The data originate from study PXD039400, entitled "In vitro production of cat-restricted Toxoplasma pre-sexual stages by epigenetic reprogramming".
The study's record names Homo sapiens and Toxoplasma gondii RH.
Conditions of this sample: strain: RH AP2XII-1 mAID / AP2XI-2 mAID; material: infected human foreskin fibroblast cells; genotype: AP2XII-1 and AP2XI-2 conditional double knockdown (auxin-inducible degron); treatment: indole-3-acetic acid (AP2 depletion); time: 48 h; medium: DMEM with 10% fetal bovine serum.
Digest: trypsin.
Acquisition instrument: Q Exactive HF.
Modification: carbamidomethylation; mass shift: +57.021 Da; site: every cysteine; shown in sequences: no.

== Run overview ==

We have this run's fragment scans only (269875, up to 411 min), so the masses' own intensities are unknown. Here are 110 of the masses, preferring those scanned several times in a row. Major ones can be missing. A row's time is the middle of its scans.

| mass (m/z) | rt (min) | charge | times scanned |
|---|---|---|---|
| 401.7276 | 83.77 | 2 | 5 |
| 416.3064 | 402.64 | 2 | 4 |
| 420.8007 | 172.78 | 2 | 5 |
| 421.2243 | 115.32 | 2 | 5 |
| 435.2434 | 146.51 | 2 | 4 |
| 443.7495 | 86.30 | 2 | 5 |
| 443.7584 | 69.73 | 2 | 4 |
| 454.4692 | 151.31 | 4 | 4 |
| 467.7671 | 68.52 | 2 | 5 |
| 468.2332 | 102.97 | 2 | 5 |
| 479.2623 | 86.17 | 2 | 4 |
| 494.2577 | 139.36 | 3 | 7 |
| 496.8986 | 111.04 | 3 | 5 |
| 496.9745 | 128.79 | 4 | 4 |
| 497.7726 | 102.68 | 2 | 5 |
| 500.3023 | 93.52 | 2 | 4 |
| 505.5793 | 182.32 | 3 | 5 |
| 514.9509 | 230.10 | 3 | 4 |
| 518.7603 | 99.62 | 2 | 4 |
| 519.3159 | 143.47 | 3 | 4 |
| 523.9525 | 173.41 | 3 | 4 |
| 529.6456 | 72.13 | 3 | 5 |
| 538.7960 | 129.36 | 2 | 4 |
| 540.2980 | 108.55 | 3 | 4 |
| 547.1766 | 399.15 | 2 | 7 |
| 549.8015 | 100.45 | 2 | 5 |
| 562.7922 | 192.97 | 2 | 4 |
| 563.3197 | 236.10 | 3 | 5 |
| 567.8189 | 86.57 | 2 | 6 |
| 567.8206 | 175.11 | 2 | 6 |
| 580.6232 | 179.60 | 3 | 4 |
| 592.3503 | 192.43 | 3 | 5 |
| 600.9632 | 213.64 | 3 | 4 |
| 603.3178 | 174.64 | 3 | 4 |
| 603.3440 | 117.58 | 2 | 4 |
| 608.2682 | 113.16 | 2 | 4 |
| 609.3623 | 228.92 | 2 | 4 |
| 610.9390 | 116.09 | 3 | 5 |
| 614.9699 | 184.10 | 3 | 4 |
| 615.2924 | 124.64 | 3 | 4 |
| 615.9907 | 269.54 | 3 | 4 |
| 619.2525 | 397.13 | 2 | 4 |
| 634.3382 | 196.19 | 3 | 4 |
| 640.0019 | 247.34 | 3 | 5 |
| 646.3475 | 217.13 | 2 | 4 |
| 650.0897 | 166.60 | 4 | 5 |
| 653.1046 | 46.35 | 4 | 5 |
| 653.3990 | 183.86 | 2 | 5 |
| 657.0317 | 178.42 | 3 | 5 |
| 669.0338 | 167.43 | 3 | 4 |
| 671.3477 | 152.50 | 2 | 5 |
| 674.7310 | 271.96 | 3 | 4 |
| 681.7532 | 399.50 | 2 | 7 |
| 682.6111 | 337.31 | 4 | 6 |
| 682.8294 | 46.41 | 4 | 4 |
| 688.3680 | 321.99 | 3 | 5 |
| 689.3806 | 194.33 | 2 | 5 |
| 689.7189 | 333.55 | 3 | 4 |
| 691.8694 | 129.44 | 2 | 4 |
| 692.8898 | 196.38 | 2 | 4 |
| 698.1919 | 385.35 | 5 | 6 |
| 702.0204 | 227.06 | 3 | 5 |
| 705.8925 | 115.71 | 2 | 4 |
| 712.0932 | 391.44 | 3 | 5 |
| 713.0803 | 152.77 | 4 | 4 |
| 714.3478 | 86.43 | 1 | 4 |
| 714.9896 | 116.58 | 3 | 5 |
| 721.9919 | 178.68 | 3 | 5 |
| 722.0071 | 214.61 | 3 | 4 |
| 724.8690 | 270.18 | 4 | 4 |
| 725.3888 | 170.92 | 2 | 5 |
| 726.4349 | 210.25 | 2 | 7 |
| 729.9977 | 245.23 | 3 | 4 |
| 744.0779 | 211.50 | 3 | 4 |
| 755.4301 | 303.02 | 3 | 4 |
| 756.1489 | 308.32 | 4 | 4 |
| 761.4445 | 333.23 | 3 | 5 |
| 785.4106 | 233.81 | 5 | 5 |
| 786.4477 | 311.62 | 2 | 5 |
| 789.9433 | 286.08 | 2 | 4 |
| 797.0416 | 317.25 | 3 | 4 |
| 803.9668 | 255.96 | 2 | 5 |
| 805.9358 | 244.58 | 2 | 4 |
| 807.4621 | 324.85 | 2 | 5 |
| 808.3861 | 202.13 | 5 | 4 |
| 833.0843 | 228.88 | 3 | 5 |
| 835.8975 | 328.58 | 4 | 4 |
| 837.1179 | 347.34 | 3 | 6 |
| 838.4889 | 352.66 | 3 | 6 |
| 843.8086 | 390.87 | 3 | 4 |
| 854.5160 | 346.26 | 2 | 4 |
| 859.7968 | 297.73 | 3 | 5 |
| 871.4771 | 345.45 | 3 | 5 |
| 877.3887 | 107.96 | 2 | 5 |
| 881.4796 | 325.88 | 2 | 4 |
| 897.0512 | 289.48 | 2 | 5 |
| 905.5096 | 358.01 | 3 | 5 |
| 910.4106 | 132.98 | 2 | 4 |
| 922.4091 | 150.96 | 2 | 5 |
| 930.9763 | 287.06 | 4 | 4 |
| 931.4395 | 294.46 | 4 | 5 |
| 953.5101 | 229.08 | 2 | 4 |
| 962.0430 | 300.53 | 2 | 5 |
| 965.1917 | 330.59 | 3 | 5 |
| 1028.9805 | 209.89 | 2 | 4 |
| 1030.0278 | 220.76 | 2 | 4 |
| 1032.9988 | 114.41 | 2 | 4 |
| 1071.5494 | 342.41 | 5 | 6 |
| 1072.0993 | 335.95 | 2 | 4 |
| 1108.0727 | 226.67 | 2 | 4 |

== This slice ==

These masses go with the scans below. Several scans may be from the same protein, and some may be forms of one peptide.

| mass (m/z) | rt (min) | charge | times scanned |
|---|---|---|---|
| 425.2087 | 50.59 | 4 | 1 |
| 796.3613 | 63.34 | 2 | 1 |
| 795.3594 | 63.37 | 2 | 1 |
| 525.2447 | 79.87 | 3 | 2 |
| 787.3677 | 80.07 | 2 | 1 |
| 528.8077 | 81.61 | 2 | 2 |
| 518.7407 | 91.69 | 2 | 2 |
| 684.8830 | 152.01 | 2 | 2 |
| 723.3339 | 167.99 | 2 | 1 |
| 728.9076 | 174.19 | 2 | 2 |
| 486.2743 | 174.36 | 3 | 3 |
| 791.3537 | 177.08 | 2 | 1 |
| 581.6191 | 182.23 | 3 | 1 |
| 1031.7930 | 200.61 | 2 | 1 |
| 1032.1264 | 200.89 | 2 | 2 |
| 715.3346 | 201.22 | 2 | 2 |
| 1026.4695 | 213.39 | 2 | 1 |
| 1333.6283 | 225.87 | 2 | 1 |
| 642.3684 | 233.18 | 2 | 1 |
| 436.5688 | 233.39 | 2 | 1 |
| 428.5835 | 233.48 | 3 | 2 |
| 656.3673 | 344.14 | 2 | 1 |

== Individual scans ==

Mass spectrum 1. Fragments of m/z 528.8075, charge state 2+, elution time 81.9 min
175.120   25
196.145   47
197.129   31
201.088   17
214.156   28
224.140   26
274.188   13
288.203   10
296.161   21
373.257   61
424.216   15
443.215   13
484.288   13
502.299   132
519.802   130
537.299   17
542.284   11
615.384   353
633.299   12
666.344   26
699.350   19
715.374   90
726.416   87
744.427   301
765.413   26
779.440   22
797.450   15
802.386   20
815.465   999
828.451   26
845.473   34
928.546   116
Peptide call: QLAELEVVR [confident, 99%]
Protein: Hexokinase (HXK, Q969A8, Toxoplasma gondii)
Fragment assignments:
m/z 815.465: y7
m/z 615.384: y5
m/z 744.427: y6
m/z 502.299: y4
m/z 519.802: parent-18^2
m/z 928.546: y8
m/z 726.416: y6-18
m/z 373.257: y3
m/z 214.156: a2
m/z 224.140: b2-18
m/z 765.413: b7-18
m/z 666.344: b6-18
m/z 175.120: y1
m/z 296.161: b3-17
m/z 537.299: b5-18
m/z 201.088: internal AE
m/z 797.450: y7-18
m/z 424.216: b4-18
m/z 484.288: y4-18
m/z 443.215: internal AELE
m/z 274.188: y2

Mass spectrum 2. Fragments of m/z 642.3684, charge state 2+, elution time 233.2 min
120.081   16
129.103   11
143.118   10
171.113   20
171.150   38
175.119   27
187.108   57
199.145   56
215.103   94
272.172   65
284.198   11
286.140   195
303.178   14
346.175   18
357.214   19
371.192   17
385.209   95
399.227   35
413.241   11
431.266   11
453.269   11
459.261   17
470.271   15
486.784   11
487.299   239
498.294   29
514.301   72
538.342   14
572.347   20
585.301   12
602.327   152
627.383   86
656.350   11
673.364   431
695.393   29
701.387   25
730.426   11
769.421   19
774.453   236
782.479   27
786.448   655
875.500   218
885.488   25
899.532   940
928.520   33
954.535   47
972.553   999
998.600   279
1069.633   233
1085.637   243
Peptide call: DVAVLLADALQR [confident, 99%]
Protein: Hexokinase (HXK, Q969A8, Toxoplasma gondii)
Fragment assignments:
m/z 899.532: y8
m/z 786.448: y7
m/z 673.364: y6
m/z 998.600: y9
m/z 487.299: y4
m/z 1069.633: y10
m/z 286.140: b3
m/z 602.327: y5
m/z 385.209: b4
m/z 215.103: b2
m/z 187.108: a2
m/z 498.294: b5
m/z 175.119: y1
m/z 171.113: internal VA
m/z 769.421: y7-17
m/z 357.214: a4
m/z 371.192: internal LADA
m/z 470.271: y4-17
m/z 303.178: y2
m/z 585.301: y5-17
m/z 284.198: internal AVL
m/z 413.241: internal LLAD
m/z 143.118: internal VA-28
Apparently also in the isolation window: VVLPTFILEPR/2 at m/z 642.39, with b2 199.145, y2 272.172, y4 514.301, y5 627.383, y6 774.453, y7 875.500, y8 972.553, y9 1085.637

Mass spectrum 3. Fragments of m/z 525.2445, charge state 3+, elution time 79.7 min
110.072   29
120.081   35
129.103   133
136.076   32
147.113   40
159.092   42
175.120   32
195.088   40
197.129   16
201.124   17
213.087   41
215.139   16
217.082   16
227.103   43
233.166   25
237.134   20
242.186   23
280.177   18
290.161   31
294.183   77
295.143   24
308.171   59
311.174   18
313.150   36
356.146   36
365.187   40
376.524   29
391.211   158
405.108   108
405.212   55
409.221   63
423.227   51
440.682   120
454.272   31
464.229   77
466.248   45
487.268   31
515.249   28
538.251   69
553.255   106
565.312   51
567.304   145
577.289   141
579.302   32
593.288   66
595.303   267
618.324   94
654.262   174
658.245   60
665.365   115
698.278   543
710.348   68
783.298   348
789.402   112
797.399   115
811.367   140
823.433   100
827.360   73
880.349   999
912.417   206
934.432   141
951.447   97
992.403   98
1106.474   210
Peptide call: HGITWVPEECSMK [confident, 99%]
Protein: Hexokinase (HXK, Q969A8, Toxoplasma gondii)
Fragment assignments:
m/z 880.349: y7
m/z 783.298: y6
m/z 595.303: b5
m/z 654.262: y5
m/z 391.211: b4-18
m/z 567.304: a5
m/z 577.289: b5-18
m/z 129.103: y1-18
m/z 440.682: y7^2
m/z 409.221: b4
m/z 308.171: b3
m/z 227.103: internal PE
m/z 159.092: immonium W
m/z 365.187: y3
m/z 147.113: y1
m/z 195.088: b2
m/z 356.146: internal PEE
m/z 290.161: b3-18
m/z 110.072: immonium H
m/z 280.177: a3
m/z 197.129: internal VP
m/z 215.139: internal IT

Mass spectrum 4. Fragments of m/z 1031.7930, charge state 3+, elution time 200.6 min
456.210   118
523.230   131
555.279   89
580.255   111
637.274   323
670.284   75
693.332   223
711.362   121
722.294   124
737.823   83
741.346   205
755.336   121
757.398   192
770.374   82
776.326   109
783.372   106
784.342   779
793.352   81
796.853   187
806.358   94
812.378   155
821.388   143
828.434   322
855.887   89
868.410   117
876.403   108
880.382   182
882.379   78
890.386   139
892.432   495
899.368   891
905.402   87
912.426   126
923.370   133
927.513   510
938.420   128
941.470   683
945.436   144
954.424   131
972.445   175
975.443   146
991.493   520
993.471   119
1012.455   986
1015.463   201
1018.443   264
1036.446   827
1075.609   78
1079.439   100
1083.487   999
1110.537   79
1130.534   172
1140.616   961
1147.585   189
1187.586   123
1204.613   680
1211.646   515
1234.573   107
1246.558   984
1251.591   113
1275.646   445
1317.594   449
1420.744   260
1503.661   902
Peptide call: M[+15.9949]LDSCVSNLPTGAEVGEAYAIDFGGSTCR [fairly confident, 90%]
Protein: Hexokinase (HXK, Q969A8, Toxoplasma gondii)
Fragment assignments:
m/z 1083.487: y10
m/z 1012.455: y9
m/z 1246.558: y11
m/z 1503.661: y14
m/z 899.368: y8
m/z 1036.446: b9
m/z 784.342: y7
m/z 1317.594: y12
m/z 637.274: y6
m/z 1018.443: b9-18
m/z 972.445: b9-64
m/z 923.370: b8
m/z 523.230: y4
m/z 722.294: b6
m/z 456.210: internal PTGAE
m/z 580.255: y5
m/z 555.279: internal PTGAEV
m/z 793.352: y15-17^2

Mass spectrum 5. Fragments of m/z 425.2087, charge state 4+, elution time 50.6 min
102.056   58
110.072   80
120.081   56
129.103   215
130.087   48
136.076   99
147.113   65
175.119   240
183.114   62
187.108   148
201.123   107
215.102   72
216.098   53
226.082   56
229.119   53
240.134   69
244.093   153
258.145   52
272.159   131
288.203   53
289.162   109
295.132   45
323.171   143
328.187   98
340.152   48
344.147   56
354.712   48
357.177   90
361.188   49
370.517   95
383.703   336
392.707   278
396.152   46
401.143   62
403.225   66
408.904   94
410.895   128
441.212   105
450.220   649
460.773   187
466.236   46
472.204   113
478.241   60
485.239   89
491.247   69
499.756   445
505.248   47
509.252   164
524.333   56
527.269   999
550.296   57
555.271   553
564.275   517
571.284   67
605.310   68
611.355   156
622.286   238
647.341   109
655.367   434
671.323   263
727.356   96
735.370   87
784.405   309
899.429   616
Peptide call: NEIDVEVDEKTHNR [confident, 99%]
Protein: Hexokinase (HXK, Q969A8, Toxoplasma gondii)
Fragment assignments:
m/z 527.269: y4
m/z 450.220: y7^2
m/z 899.429: y7
m/z 555.271: y9-18^2
m/z 564.275: y9^2
m/z 499.756: y8^2
m/z 655.367: y5
m/z 383.703: y6-18^2
m/z 784.405: y6
m/z 392.707: y6^2
m/z 671.323: y11^2
m/z 175.119: y1
m/z 244.093: b2
m/z 187.108: internal DV-28
m/z 472.204: b4
m/z 289.162: y2
m/z 201.123: internal ID-28
m/z 441.212: y7-18^2
m/z 328.187: y5^2
m/z 357.177: b3
m/z 110.072: immonium H
m/z 215.102: internal DV
m/z 240.134: internal EK-18
m/z 102.056: immonium E
m/z 226.082: b2-18
m/z 344.147: internal DVE
m/z 216.098: a2
m/z 229.119: internal ID
m/z 258.145: internal EK
m/z 340.152: b3-17

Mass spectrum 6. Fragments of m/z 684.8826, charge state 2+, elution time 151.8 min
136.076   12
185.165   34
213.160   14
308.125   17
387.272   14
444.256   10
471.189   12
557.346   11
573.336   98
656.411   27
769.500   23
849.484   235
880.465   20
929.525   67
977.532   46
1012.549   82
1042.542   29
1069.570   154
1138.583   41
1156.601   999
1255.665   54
Peptide call: LVSGYYIGEIVR [confident, 99%]
Protein: Hexokinase (HXK, Q969A8, Toxoplasma gondii)
Fragment assignments:
m/z 1156.601: y10
m/z 849.484: y7
m/z 1069.570: y9
m/z 573.336: y5
m/z 1012.549: y8
m/z 1255.665: y11
m/z 1138.583: y10-18
m/z 185.165: a2
m/z 308.125: internal SGY
m/z 213.160: b2
m/z 387.272: y3
m/z 136.076: immonium Y
m/z 471.189: internal SGYY
Apparently also in the isolation window: GDGPICLVLAPTR/2 at m/z 684.87, with y4 444.256, y5 557.346, y6 656.411, y7 769.500, y8 929.525

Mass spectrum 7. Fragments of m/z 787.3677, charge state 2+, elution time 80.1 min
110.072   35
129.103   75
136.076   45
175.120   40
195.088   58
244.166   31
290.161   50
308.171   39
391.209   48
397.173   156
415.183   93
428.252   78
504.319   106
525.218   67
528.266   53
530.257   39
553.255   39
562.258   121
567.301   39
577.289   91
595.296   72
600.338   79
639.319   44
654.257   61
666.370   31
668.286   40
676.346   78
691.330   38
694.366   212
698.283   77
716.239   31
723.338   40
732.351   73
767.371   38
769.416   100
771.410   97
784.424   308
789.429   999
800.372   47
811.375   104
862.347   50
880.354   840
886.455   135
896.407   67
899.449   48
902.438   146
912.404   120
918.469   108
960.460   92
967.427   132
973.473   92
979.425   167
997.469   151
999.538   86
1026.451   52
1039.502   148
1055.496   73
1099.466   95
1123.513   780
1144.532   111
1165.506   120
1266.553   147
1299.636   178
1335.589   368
The same neutral mass as scan 3, at another charge and at about the same time. Recurring here: scan 3's b2, b3, b5, y5 and y7.
Peptide call: HGITWVPEECSMK [fairly confident, 90%]
Protein: Hexokinase (HXK, Q969A8, Toxoplasma gondii)
Fragment assignments:
m/z 880.354: y7
m/z 694.366: b6
m/z 979.425: y8
m/z 1266.553: y10
m/z 1165.506: y9
m/z 577.289: b5-18
m/z 129.103: y1-18
m/z 595.296: b5
m/z 525.218: y4
m/z 654.257: y5
m/z 195.088: b2
m/z 290.161: b3-18
m/z 862.347: y7-18
m/z 391.209: b4-18
m/z 308.171: b3
m/z 567.301: a5
m/z 110.072: immonium H
m/z 666.370: a6

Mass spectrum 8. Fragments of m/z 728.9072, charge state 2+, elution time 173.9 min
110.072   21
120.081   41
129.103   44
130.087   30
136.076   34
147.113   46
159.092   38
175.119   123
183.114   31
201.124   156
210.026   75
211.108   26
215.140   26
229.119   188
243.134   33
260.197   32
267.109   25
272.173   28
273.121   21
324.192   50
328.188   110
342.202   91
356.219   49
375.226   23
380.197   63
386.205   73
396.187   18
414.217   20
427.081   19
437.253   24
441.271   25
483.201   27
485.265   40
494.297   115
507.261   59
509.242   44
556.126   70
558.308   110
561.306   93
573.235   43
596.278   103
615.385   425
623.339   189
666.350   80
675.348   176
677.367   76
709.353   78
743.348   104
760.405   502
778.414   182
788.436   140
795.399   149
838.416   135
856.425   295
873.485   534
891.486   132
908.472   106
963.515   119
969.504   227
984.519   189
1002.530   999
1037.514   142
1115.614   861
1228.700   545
Peptide call: EVLLELHESFLK [confident, 99%]
Protein: Hexokinase (HXK, Q969A8, Toxoplasma gondii)
Fragment assignments:
m/z 1002.530: y8
m/z 1115.614: y9
m/z 1228.700: y10
m/z 873.485: y7
m/z 760.405: y6
m/z 623.339: y5
m/z 984.519: y8-18
m/z 229.119: b2
m/z 201.124: a2
m/z 963.515: b8
m/z 494.297: y4
m/z 558.308: y9^2
m/z 342.202: b3
m/z 324.192: b3-18
m/z 356.219: internal LLE
m/z 147.113: y1
m/z 129.103: y1-18
m/z 120.081: immonium F
m/z 243.134: internal LE
m/z 260.197: y2
m/z 130.087: y1-17
m/z 215.140: internal LE-28
m/z 211.108: b2-18
m/z 267.109: internal HE
m/z 110.072: immonium H

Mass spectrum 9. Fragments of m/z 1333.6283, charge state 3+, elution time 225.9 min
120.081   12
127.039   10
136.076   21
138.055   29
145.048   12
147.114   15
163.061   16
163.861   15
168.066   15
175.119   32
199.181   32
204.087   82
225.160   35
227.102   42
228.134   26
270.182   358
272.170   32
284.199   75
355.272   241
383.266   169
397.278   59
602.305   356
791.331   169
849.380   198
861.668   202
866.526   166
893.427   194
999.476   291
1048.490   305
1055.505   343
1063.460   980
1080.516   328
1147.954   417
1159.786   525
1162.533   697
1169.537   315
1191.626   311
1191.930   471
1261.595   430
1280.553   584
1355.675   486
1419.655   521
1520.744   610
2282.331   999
Peptide call: VGLIIGTGFNACYVEPEASNYGYTGTVVNM[+15.9949]EAGNFHK isolated at M+3 [tentative, 55%]; alternatively VGLIIGTGFN[+0.9840]ACYVEPEASNYGYTGTVVNM[+15.9949]EAGNFHK isolated at M+2 [doubtful, 20%]; alternatively VGLIIGTGFNACYVEPEASN[+0.9840]YGYTGTVVNM[+15.9949]EAGNFHK isolated at M+2 [doubtful, 15%]
Protein: Hexokinase (HXK, Q969A8, Toxoplasma gondii)
Fragment assignments (best match):
m/z 1063.460: y9
m/z 1162.533: y10
m/z 1520.744: y14
m/z 1419.655: y13
m/z 1355.675: y13-64
m/z 1261.595: y11
m/z 270.182: b3
m/z 602.305: y5
m/z 355.272: a4
m/z 383.266: b4
m/z 284.199: internal GLI
m/z 397.278: internal GLII
m/z 136.076: immonium Y
m/z 147.114: y1
m/z 120.081: immonium F

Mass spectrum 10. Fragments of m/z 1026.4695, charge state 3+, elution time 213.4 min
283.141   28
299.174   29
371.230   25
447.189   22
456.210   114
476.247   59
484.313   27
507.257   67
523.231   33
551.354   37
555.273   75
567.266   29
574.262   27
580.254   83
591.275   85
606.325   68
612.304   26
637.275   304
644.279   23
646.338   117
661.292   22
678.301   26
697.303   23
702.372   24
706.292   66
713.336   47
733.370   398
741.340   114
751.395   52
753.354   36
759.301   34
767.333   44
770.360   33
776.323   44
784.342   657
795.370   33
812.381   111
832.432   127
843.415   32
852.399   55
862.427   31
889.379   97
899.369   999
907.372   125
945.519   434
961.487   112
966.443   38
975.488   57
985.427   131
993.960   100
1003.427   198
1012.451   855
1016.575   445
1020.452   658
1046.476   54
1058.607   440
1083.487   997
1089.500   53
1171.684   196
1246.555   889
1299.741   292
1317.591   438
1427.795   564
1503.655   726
Against scan 4, this peptide measures about 15.97 Da lighter. Shared peaks include scan 4's y6, y7, y8, y9, y10, y11, y12 and y14.
Peptide call: MLDSCVSNLPTGAEVGEAYAIDFGGSTCR [fairly confident, 90%]
Protein: Hexokinase (HXK, Q969A8, Toxoplasma gondii)
Fragment assignments:
m/z 899.369: y8
m/z 1083.487: y10
m/z 1246.555: y11
m/z 1012.451: y9
m/z 1503.655: y14
m/z 1020.452: b9
m/z 784.342: y7
m/z 1317.591: y12
m/z 637.275: y6
m/z 1003.427: b9-17
m/z 907.372: b8
m/z 456.210: internal PTGAE
m/z 580.254: y5
m/z 706.292: b6
m/z 523.231: y4
m/z 678.301: a6
m/z 447.189: b4

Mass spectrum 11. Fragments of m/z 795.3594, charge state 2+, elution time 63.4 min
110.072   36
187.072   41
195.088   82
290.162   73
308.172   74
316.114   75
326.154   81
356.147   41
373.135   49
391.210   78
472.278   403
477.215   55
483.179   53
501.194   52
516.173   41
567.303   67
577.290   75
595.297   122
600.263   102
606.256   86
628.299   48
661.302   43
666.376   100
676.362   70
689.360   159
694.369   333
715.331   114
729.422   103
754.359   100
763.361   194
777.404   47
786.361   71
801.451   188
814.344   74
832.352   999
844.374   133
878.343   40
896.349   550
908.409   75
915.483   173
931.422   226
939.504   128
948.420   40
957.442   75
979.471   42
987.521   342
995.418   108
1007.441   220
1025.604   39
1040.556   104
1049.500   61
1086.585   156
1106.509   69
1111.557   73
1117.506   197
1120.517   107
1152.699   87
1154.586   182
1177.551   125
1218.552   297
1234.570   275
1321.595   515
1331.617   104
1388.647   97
Compared with scan 7, the neutral mass is about 15.98 Da heavier. Shared peaks include that scan's b2, b3, b5 and b6. Moved by the same mass: that scan's y7 to 896.349, y8 to 995.418.
Peptide call: HGITWVPEECSM[+15.9949]K [fairly confident, 90%]
Protein: Hexokinase (HXK, Q969A8, Toxoplasma gondii)
Fragment assignments:
m/z 832.352: y7-64
m/z 896.349: y7
m/z 694.369: b6
m/z 1218.552: y10-64
m/z 931.422: y8-64
m/z 1117.506: y9-64
m/z 763.361: parent-64^2
m/z 595.297: b5
m/z 995.418: y8
m/z 666.376: a6
m/z 1388.647: y12-64
m/z 606.256: y5-64
m/z 195.088: b2
m/z 391.210: b4-18
m/z 577.290: b5-18
m/z 308.172: b3
m/z 290.162: b3-18
m/z 786.361: parent-18^2
m/z 676.362: b6-18
m/z 567.303: a5
m/z 1049.500: b9
m/z 477.215: y4-64
m/z 878.343: y7-18
m/z 110.072: immonium H

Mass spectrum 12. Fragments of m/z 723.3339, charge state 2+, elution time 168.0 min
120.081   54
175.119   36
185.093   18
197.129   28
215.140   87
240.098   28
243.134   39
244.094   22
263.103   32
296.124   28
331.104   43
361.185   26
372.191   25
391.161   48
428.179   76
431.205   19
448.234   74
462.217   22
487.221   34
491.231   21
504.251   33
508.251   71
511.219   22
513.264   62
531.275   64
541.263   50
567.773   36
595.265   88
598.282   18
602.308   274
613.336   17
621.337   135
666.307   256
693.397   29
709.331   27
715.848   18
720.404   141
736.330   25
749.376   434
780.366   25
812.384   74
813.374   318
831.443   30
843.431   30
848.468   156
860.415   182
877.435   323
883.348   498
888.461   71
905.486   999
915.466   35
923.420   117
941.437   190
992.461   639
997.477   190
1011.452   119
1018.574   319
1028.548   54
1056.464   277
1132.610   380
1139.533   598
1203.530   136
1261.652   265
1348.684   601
Peptide call: ELFDQFAM[+15.9949]CIR [confident, 99%]
Protein: Hexokinase (HXK, Q969A8, Toxoplasma gondii)
Fragment assignments:
m/z 992.461: y8-64
m/z 1139.533: y9-64
m/z 749.376: y6-64
m/z 877.435: y7-64
m/z 813.374: y6
m/z 1056.464: y8
m/z 602.308: y5-64
m/z 666.307: y5
m/z 941.437: y7
m/z 1203.530: y9
m/z 595.265: y4
m/z 215.140: a2
m/z 448.234: y3
m/z 531.275: y4-64
m/z 120.081: immonium F
m/z 243.134: b2
m/z 175.119: y1
m/z 487.221: b4-18
m/z 372.191: b3-18
m/z 780.366: b6
m/z 431.205: y3-17

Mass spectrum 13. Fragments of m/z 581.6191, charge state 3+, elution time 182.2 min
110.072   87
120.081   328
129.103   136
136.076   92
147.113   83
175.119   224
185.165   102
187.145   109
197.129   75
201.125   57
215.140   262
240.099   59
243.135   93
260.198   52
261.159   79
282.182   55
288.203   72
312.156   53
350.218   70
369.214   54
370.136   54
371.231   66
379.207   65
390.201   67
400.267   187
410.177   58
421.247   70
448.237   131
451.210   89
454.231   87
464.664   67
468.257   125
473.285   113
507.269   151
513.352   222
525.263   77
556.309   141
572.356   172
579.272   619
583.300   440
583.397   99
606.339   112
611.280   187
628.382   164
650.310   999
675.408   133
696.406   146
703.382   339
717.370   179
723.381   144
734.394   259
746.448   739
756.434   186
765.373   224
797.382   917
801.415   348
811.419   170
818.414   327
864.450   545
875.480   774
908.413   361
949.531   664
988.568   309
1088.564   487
Peptide call: AGGKELFDQFAMCIR [confident, 99%]
Protein: Hexokinase (HXK, Q969A8, Toxoplasma gondii)
Fragment assignments:
m/z 650.310: y5
m/z 797.382: y6
m/z 579.272: y4
m/z 908.413: y7-17
m/z 703.382: b7
m/z 120.081: immonium F
m/z 818.414: b8
m/z 175.119: y1
m/z 556.309: b6
m/z 448.237: y3
m/z 288.203: y2
m/z 390.201: internal ELF
m/z 371.231: internal KEL

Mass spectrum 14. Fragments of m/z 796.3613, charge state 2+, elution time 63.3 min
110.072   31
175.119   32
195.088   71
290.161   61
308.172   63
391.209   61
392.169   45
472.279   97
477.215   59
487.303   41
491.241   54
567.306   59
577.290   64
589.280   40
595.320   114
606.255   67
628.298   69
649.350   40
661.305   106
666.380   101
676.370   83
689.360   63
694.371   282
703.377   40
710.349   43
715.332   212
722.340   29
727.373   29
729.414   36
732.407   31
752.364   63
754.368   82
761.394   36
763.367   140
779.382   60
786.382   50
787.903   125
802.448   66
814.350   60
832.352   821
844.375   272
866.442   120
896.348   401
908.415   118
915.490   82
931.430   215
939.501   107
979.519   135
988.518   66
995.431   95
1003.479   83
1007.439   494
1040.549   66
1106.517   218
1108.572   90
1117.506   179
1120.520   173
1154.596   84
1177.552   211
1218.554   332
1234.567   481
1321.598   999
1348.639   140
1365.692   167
Peptide call: HGITWVPEECSM[+15.9949]K isolated at M+2 [leaning, 65%]; alternatively something unlisted [doubtful, 35%]
Protein: Hexokinase (HXK, Q969A8, Toxoplasma gondii), if the peptide is right
Fragment assignments:
m/z 832.352: y7-64
m/z 896.348: y7
m/z 1218.554: y10-64
m/z 694.371: b6
m/z 1117.506: y9-64
m/z 763.367: parent-64^2
m/z 995.431: y8
m/z 195.088: b2
m/z 606.255: y5-64
m/z 577.290: b5-18
m/z 308.172: b3
m/z 391.209: b4-18
m/z 290.161: b3-18
m/z 477.215: y4-64
m/z 110.072: immonium H

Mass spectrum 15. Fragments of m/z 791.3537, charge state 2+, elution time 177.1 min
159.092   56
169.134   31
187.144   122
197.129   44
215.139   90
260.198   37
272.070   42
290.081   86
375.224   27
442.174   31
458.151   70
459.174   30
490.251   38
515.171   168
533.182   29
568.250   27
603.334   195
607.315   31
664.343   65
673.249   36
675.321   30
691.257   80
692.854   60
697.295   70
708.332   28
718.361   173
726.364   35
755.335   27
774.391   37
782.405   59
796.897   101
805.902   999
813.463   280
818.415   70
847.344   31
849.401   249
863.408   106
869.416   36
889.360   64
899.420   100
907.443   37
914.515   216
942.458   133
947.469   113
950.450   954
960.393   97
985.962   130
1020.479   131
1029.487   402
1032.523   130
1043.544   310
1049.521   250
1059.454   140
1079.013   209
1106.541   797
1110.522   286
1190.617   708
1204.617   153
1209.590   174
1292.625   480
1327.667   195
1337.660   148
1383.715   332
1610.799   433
Peptide call: ECWGVTMDLDDIK [confident, 99%]
Protein: Hexokinase (HXK, Q969A8, Toxoplasma gondii)
Fragment assignments:
m/z 950.450: y8
m/z 1106.541: y10
m/z 1292.625: y11
m/z 1049.521: y9
m/z 849.401: y7
m/z 603.334: y5
m/z 718.361: y6
m/z 515.171: b4-18
m/z 290.081: b2
m/z 458.151: b3-18
m/z 159.092: immonium W
m/z 272.070: b2-18
m/z 490.251: y4
m/z 260.198: y2
m/z 459.174: internal DLDD
m/z 533.182: b4
m/z 375.224: y3

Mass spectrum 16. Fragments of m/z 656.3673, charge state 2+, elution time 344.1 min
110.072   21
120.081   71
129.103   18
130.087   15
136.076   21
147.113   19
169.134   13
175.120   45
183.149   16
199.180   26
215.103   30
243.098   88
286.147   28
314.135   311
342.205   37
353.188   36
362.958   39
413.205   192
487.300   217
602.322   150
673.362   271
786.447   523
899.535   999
Relative to scan 2, this peptide measures about 28.00 Da heavier. Recurring here: scan 2's y1, y4, y5, y6, y7 and y8. Moved by the same mass: scan 2's b2 to 243.098, b3 to 314.135, b4 to 413.205.
Peptide call: [+27.9949]-DVAVLLADALQR [fairly confident, 85%]; alternatively something unlisted [doubtful, 15%]
Protein: Hexokinase (HXK, Q969A8, Toxoplasma gondii)
Fragment assignments:
m/z 899.535: y8
m/z 786.447: y7
m/z 314.135: b3
m/z 673.362: y6
m/z 487.300: y4
m/z 413.205: b4
m/z 602.322: y5
m/z 243.098: b2
m/z 175.120: y1
m/z 215.103: a2
m/z 286.147: y2-17

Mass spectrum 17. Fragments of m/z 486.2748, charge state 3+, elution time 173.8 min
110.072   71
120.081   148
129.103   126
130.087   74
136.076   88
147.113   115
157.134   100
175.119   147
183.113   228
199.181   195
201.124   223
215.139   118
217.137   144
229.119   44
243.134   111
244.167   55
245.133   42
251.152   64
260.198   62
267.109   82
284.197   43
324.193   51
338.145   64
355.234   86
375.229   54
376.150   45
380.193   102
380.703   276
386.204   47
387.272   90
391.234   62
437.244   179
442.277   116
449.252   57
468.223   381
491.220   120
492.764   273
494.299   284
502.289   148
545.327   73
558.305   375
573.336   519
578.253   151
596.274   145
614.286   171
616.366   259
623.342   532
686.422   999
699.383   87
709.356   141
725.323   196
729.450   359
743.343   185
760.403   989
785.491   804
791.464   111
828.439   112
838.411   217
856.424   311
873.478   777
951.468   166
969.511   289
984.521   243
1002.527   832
The same neutral mass as scan 8, in a different charge state and at about the same time. The peaks in common include scan 8's y1, y2, y4, y5, y6, y7, y8 and y9^2.
Peptide call: EVLLELHESFLK [confident, 99%]
Protein: Hexokinase (HXK, Q969A8, Toxoplasma gondii)
Fragment assignments:
m/z 760.403: y6
m/z 1002.527: y8
m/z 873.478: y7
m/z 623.342: y5
m/z 558.305: y9^2
m/z 494.299: y4
m/z 380.703: y6^2
m/z 492.764: y8-18^2
m/z 984.521: y8-18
m/z 201.124: a2
m/z 437.244: y7^2
m/z 120.081: immonium F
m/z 129.103: y1-18
m/z 215.139: internal LE-28
m/z 147.113: y1
m/z 243.134: internal LE
m/z 380.193: internal ELH
m/z 267.109: internal HE
m/z 130.087: y1-17
m/z 110.072: immonium H
m/z 251.152: internal LH
m/z 260.198: y2
m/z 324.193: b3-18
m/z 229.119: b2

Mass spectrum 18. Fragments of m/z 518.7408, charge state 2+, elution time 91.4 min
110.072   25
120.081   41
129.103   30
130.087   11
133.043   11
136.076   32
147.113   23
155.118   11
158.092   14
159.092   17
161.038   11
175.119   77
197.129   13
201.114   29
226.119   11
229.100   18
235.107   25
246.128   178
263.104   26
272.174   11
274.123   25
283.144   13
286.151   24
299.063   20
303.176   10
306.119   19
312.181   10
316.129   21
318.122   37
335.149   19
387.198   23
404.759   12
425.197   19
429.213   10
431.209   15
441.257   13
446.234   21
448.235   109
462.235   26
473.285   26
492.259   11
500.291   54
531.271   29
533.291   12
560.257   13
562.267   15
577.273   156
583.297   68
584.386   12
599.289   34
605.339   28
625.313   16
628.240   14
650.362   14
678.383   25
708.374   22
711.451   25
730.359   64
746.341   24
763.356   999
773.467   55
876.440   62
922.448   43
Peptide call: CIWEICR [confident, 99%]
Protein: Hexokinase (HXK, Q969A8, Toxoplasma gondii)
Fragment assignments:
m/z 763.356: y5
m/z 246.128: a2
m/z 577.273: y4
m/z 448.235: y3
m/z 175.119: y1
m/z 876.440: y6
m/z 318.122: y2-17
m/z 274.123: b2
m/z 316.129: internal WE
m/z 335.149: y2
m/z 159.092: immonium W
m/z 431.209: y3-17
m/z 158.092: y1-17
m/z 560.257: y4-17
m/z 133.043: a1
m/z 429.213: internal IWE

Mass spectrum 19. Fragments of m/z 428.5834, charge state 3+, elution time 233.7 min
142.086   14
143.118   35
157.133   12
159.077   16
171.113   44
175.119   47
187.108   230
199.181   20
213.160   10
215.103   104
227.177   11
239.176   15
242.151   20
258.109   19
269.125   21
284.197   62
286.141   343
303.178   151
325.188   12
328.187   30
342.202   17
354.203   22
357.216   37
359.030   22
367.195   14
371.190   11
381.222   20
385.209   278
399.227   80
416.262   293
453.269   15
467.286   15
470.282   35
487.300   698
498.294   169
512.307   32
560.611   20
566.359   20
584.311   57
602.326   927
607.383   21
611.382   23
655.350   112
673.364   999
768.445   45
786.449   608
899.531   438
The same neutral mass as scan 2, at another charge. Shared peaks include scan 2's b5, y1, y2, y4, y5, y6, y7 and y8.
Peptide call: DVAVLLADALQR [confident, 99%]
Protein: Hexokinase (HXK, Q969A8, Toxoplasma gondii)
Fragment assignments:
m/z 673.364: y6
m/z 602.326: y5
m/z 487.300: y4
m/z 786.449: y7
m/z 899.531: y8
m/z 286.141: b3
m/z 416.262: y3
m/z 385.209: b4
m/z 187.108: a2
m/z 498.294: b5
m/z 303.178: y2
m/z 655.350: y6-18
m/z 215.103: b2
m/z 284.197: internal AVL
m/z 584.311: y5-18
m/z 175.119: y1
m/z 768.445: y7-18
m/z 171.113: internal VA
m/z 357.216: a4
m/z 143.118: internal VA-28
m/z 611.382: b6
m/z 199.181: internal LL-28
m/z 242.151: internal LQ
m/z 258.109: internal ADA
m/z 367.195: b4-18
m/z 227.177: internal LL
m/z 213.160: internal VL

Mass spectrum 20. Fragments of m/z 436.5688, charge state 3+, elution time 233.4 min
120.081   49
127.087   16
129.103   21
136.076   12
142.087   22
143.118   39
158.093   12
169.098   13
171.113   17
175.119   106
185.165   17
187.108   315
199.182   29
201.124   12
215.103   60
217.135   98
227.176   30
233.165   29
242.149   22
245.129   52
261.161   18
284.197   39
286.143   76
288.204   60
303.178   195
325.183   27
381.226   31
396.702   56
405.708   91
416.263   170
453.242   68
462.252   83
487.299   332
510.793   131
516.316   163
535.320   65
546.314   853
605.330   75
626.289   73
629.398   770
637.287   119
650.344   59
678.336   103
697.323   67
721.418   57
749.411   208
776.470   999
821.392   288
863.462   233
Compared with scan 19, the neutral mass is about 23.96 Da heavier. Recurring here: scan 19's b2, b3, y1, y2, y3 and y4. Moved by the same mass: that scan's y5 to 626.289, y6 to 697.323.
Peptide call: DVAVLLADALQR plus an aluminium ion in place of three protons (+23.958 Da), site not determined [fairly confident, 90%]
Protein: Hexokinase (HXK, Q969A8, Toxoplasma gondii)
Fragment assignments:
m/z 487.299: y4
m/z 187.108: a2
m/z 821.392: b8
m/z 303.178: y2
m/z 416.263: y3
m/z 175.119: y1
m/z 405.708: y7^2
m/z 462.252: y8^2
m/z 286.143: b3
m/z 626.289: y5
m/z 453.242: y8-18^2
m/z 697.323: y6
m/z 215.103: b2
m/z 396.702: y7-18^2
m/z 284.197: internal AVL
m/z 158.093: y1-17

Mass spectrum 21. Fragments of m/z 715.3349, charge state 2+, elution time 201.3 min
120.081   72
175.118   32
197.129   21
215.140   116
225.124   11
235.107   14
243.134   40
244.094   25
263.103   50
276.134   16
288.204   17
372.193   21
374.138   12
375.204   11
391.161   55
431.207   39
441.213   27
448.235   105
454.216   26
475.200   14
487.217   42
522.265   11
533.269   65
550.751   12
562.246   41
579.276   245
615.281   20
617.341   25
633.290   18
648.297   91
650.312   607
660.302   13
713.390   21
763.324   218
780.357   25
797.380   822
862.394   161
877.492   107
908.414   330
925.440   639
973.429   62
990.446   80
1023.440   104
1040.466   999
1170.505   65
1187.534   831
Against scan 12, the neutral mass is about 16.00 Da lighter. Shared peaks include scan 12's b2, b6, y1 and y3. Shifted by that mass: scan 12's y4 to 579.276, y5 to 650.312, y6 to 797.380, y7 to 925.440, y8 to 1040.466.
Peptide call: ELFDQFAMCIR [confident, 99%]
Protein: Hexokinase (HXK, Q969A8, Toxoplasma gondii)
Fragment assignments:
m/z 1040.466: y8
m/z 1187.534: y9
m/z 797.380: y6
m/z 925.440: y7
m/z 650.312: y5
m/z 908.414: y7-17
m/z 579.276: y4
m/z 763.324: b6-17
m/z 215.140: a2
m/z 448.235: y3
m/z 1023.440: y8-17
m/z 120.081: immonium F
m/z 1170.505: y9-17
m/z 391.161: internal FDQ
m/z 263.103: internal FD
m/z 487.217: b4-18
m/z 562.246: y4-17
m/z 243.134: b2
m/z 431.207: y3-17
m/z 175.118: y1
m/z 244.094: internal DQ
m/z 780.357: b6
m/z 372.193: b3-18
m/z 615.281: b5-18
m/z 633.290: b5
m/z 288.204: y2
m/z 276.134: internal QF
m/z 235.107: internal FD-28
m/z 225.124: b2-18

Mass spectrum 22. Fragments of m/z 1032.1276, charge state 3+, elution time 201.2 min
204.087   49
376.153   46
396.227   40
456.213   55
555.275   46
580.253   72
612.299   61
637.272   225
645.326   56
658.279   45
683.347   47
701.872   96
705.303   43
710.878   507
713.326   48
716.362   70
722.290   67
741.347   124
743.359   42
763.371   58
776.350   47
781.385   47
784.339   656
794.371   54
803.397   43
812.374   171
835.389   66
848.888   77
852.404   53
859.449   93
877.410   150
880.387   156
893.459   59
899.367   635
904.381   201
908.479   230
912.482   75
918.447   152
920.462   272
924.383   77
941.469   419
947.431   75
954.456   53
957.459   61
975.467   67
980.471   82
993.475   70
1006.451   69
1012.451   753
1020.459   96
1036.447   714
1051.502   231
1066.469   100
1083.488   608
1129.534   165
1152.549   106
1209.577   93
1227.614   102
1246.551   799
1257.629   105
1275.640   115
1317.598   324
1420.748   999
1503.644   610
Peptide call: M[+15.9949]LDSCVSNLPTGAEVGEAYAIDFGGSTCR isolated at M+1 [fairly confident, 90%]
Protein: Hexokinase (HXK, Q969A8, Toxoplasma gondii)
Fragment assignments:
m/z 1246.551: y11
m/z 1012.451: y9
m/z 1036.447: b9
m/z 784.339: y7
m/z 899.367: y8
m/z 1503.644: y14
m/z 1083.488: y10
m/z 1317.598: y12
m/z 637.272: y6
m/z 1066.469: y10-17
m/z 1020.459: y20-18^2
m/z 580.253: y5
m/z 722.290: b6
m/z 555.275: internal PTGAEV
m/z 376.153: b3

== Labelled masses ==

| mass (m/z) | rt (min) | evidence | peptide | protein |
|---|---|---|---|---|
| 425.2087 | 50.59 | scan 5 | NEIDVEVDEKTHNR | HXK |
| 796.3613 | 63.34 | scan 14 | HGITWVPEECSM[+15.9949]K isolated at M+2 (uncertain) | HXK, if the peptide is right |
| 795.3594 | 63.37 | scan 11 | HGITWVPEECSM[+15.9949]K | HXK |
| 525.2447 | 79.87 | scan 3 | HGITWVPEECSMK | HXK |
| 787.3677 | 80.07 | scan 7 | HGITWVPEECSMK | HXK |
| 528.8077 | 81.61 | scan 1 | QLAELEVVR | HXK |
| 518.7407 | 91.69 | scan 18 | CIWEICR | HXK |
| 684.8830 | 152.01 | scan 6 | LVSGYYIGEIVR | HXK |
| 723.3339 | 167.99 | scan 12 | ELFDQFAM[+15.9949]CIR | HXK |
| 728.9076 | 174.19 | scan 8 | EVLLELHESFLK | HXK |
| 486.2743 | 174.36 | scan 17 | EVLLELHESFLK | HXK |
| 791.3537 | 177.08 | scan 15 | ECWGVTMDLDDIK | HXK |
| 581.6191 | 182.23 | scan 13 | AGGKELFDQFAMCIR | HXK |
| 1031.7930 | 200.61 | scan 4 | M[+15.9949]LDSCVSNLPTGAEVGEAYAIDFGGSTCR | HXK |
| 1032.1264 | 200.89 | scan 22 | M[+15.9949]LDSCVSNLPTGAEVGEAYAIDFGGSTCR isolated at M+1 | HXK |
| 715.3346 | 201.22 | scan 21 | ELFDQFAMCIR | HXK |
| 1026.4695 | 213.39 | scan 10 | MLDSCVSNLPTGAEVGEAYAIDFGGSTCR | HXK |
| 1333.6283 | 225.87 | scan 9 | VGLIIGTGFNACYVEPEASNYGYTGTVVNM[+15.9949]EAGNFHK isolated at M+3 (uncertain) | HXK |
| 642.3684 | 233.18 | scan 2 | DVAVLLADALQR | HXK |
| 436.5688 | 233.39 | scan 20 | DVAVLLADALQR plus an aluminium ion in place of three protons (+23.958 Da), site not determined | HXK |
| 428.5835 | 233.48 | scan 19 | DVAVLLADALQR | HXK |
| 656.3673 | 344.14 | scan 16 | [+27.9949]-DVAVLLADALQR | HXK |

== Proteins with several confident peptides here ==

- Scans 1, 2, 3, 4, 5, 6, 7, 8, 9, 10, 11, 12, 13, 15, 16, 17, 18, 19, 20, 21 and 22: 12 peptides of Hexokinase (HXK, Q969A8, Toxoplasma gondii). These scans cover residues 12-20, 28-39, 51-92, 129-143, 203-214, 248-284, 289-302, 310-321 and 367-386 of its 468 residues. Scan 14 may belong here too.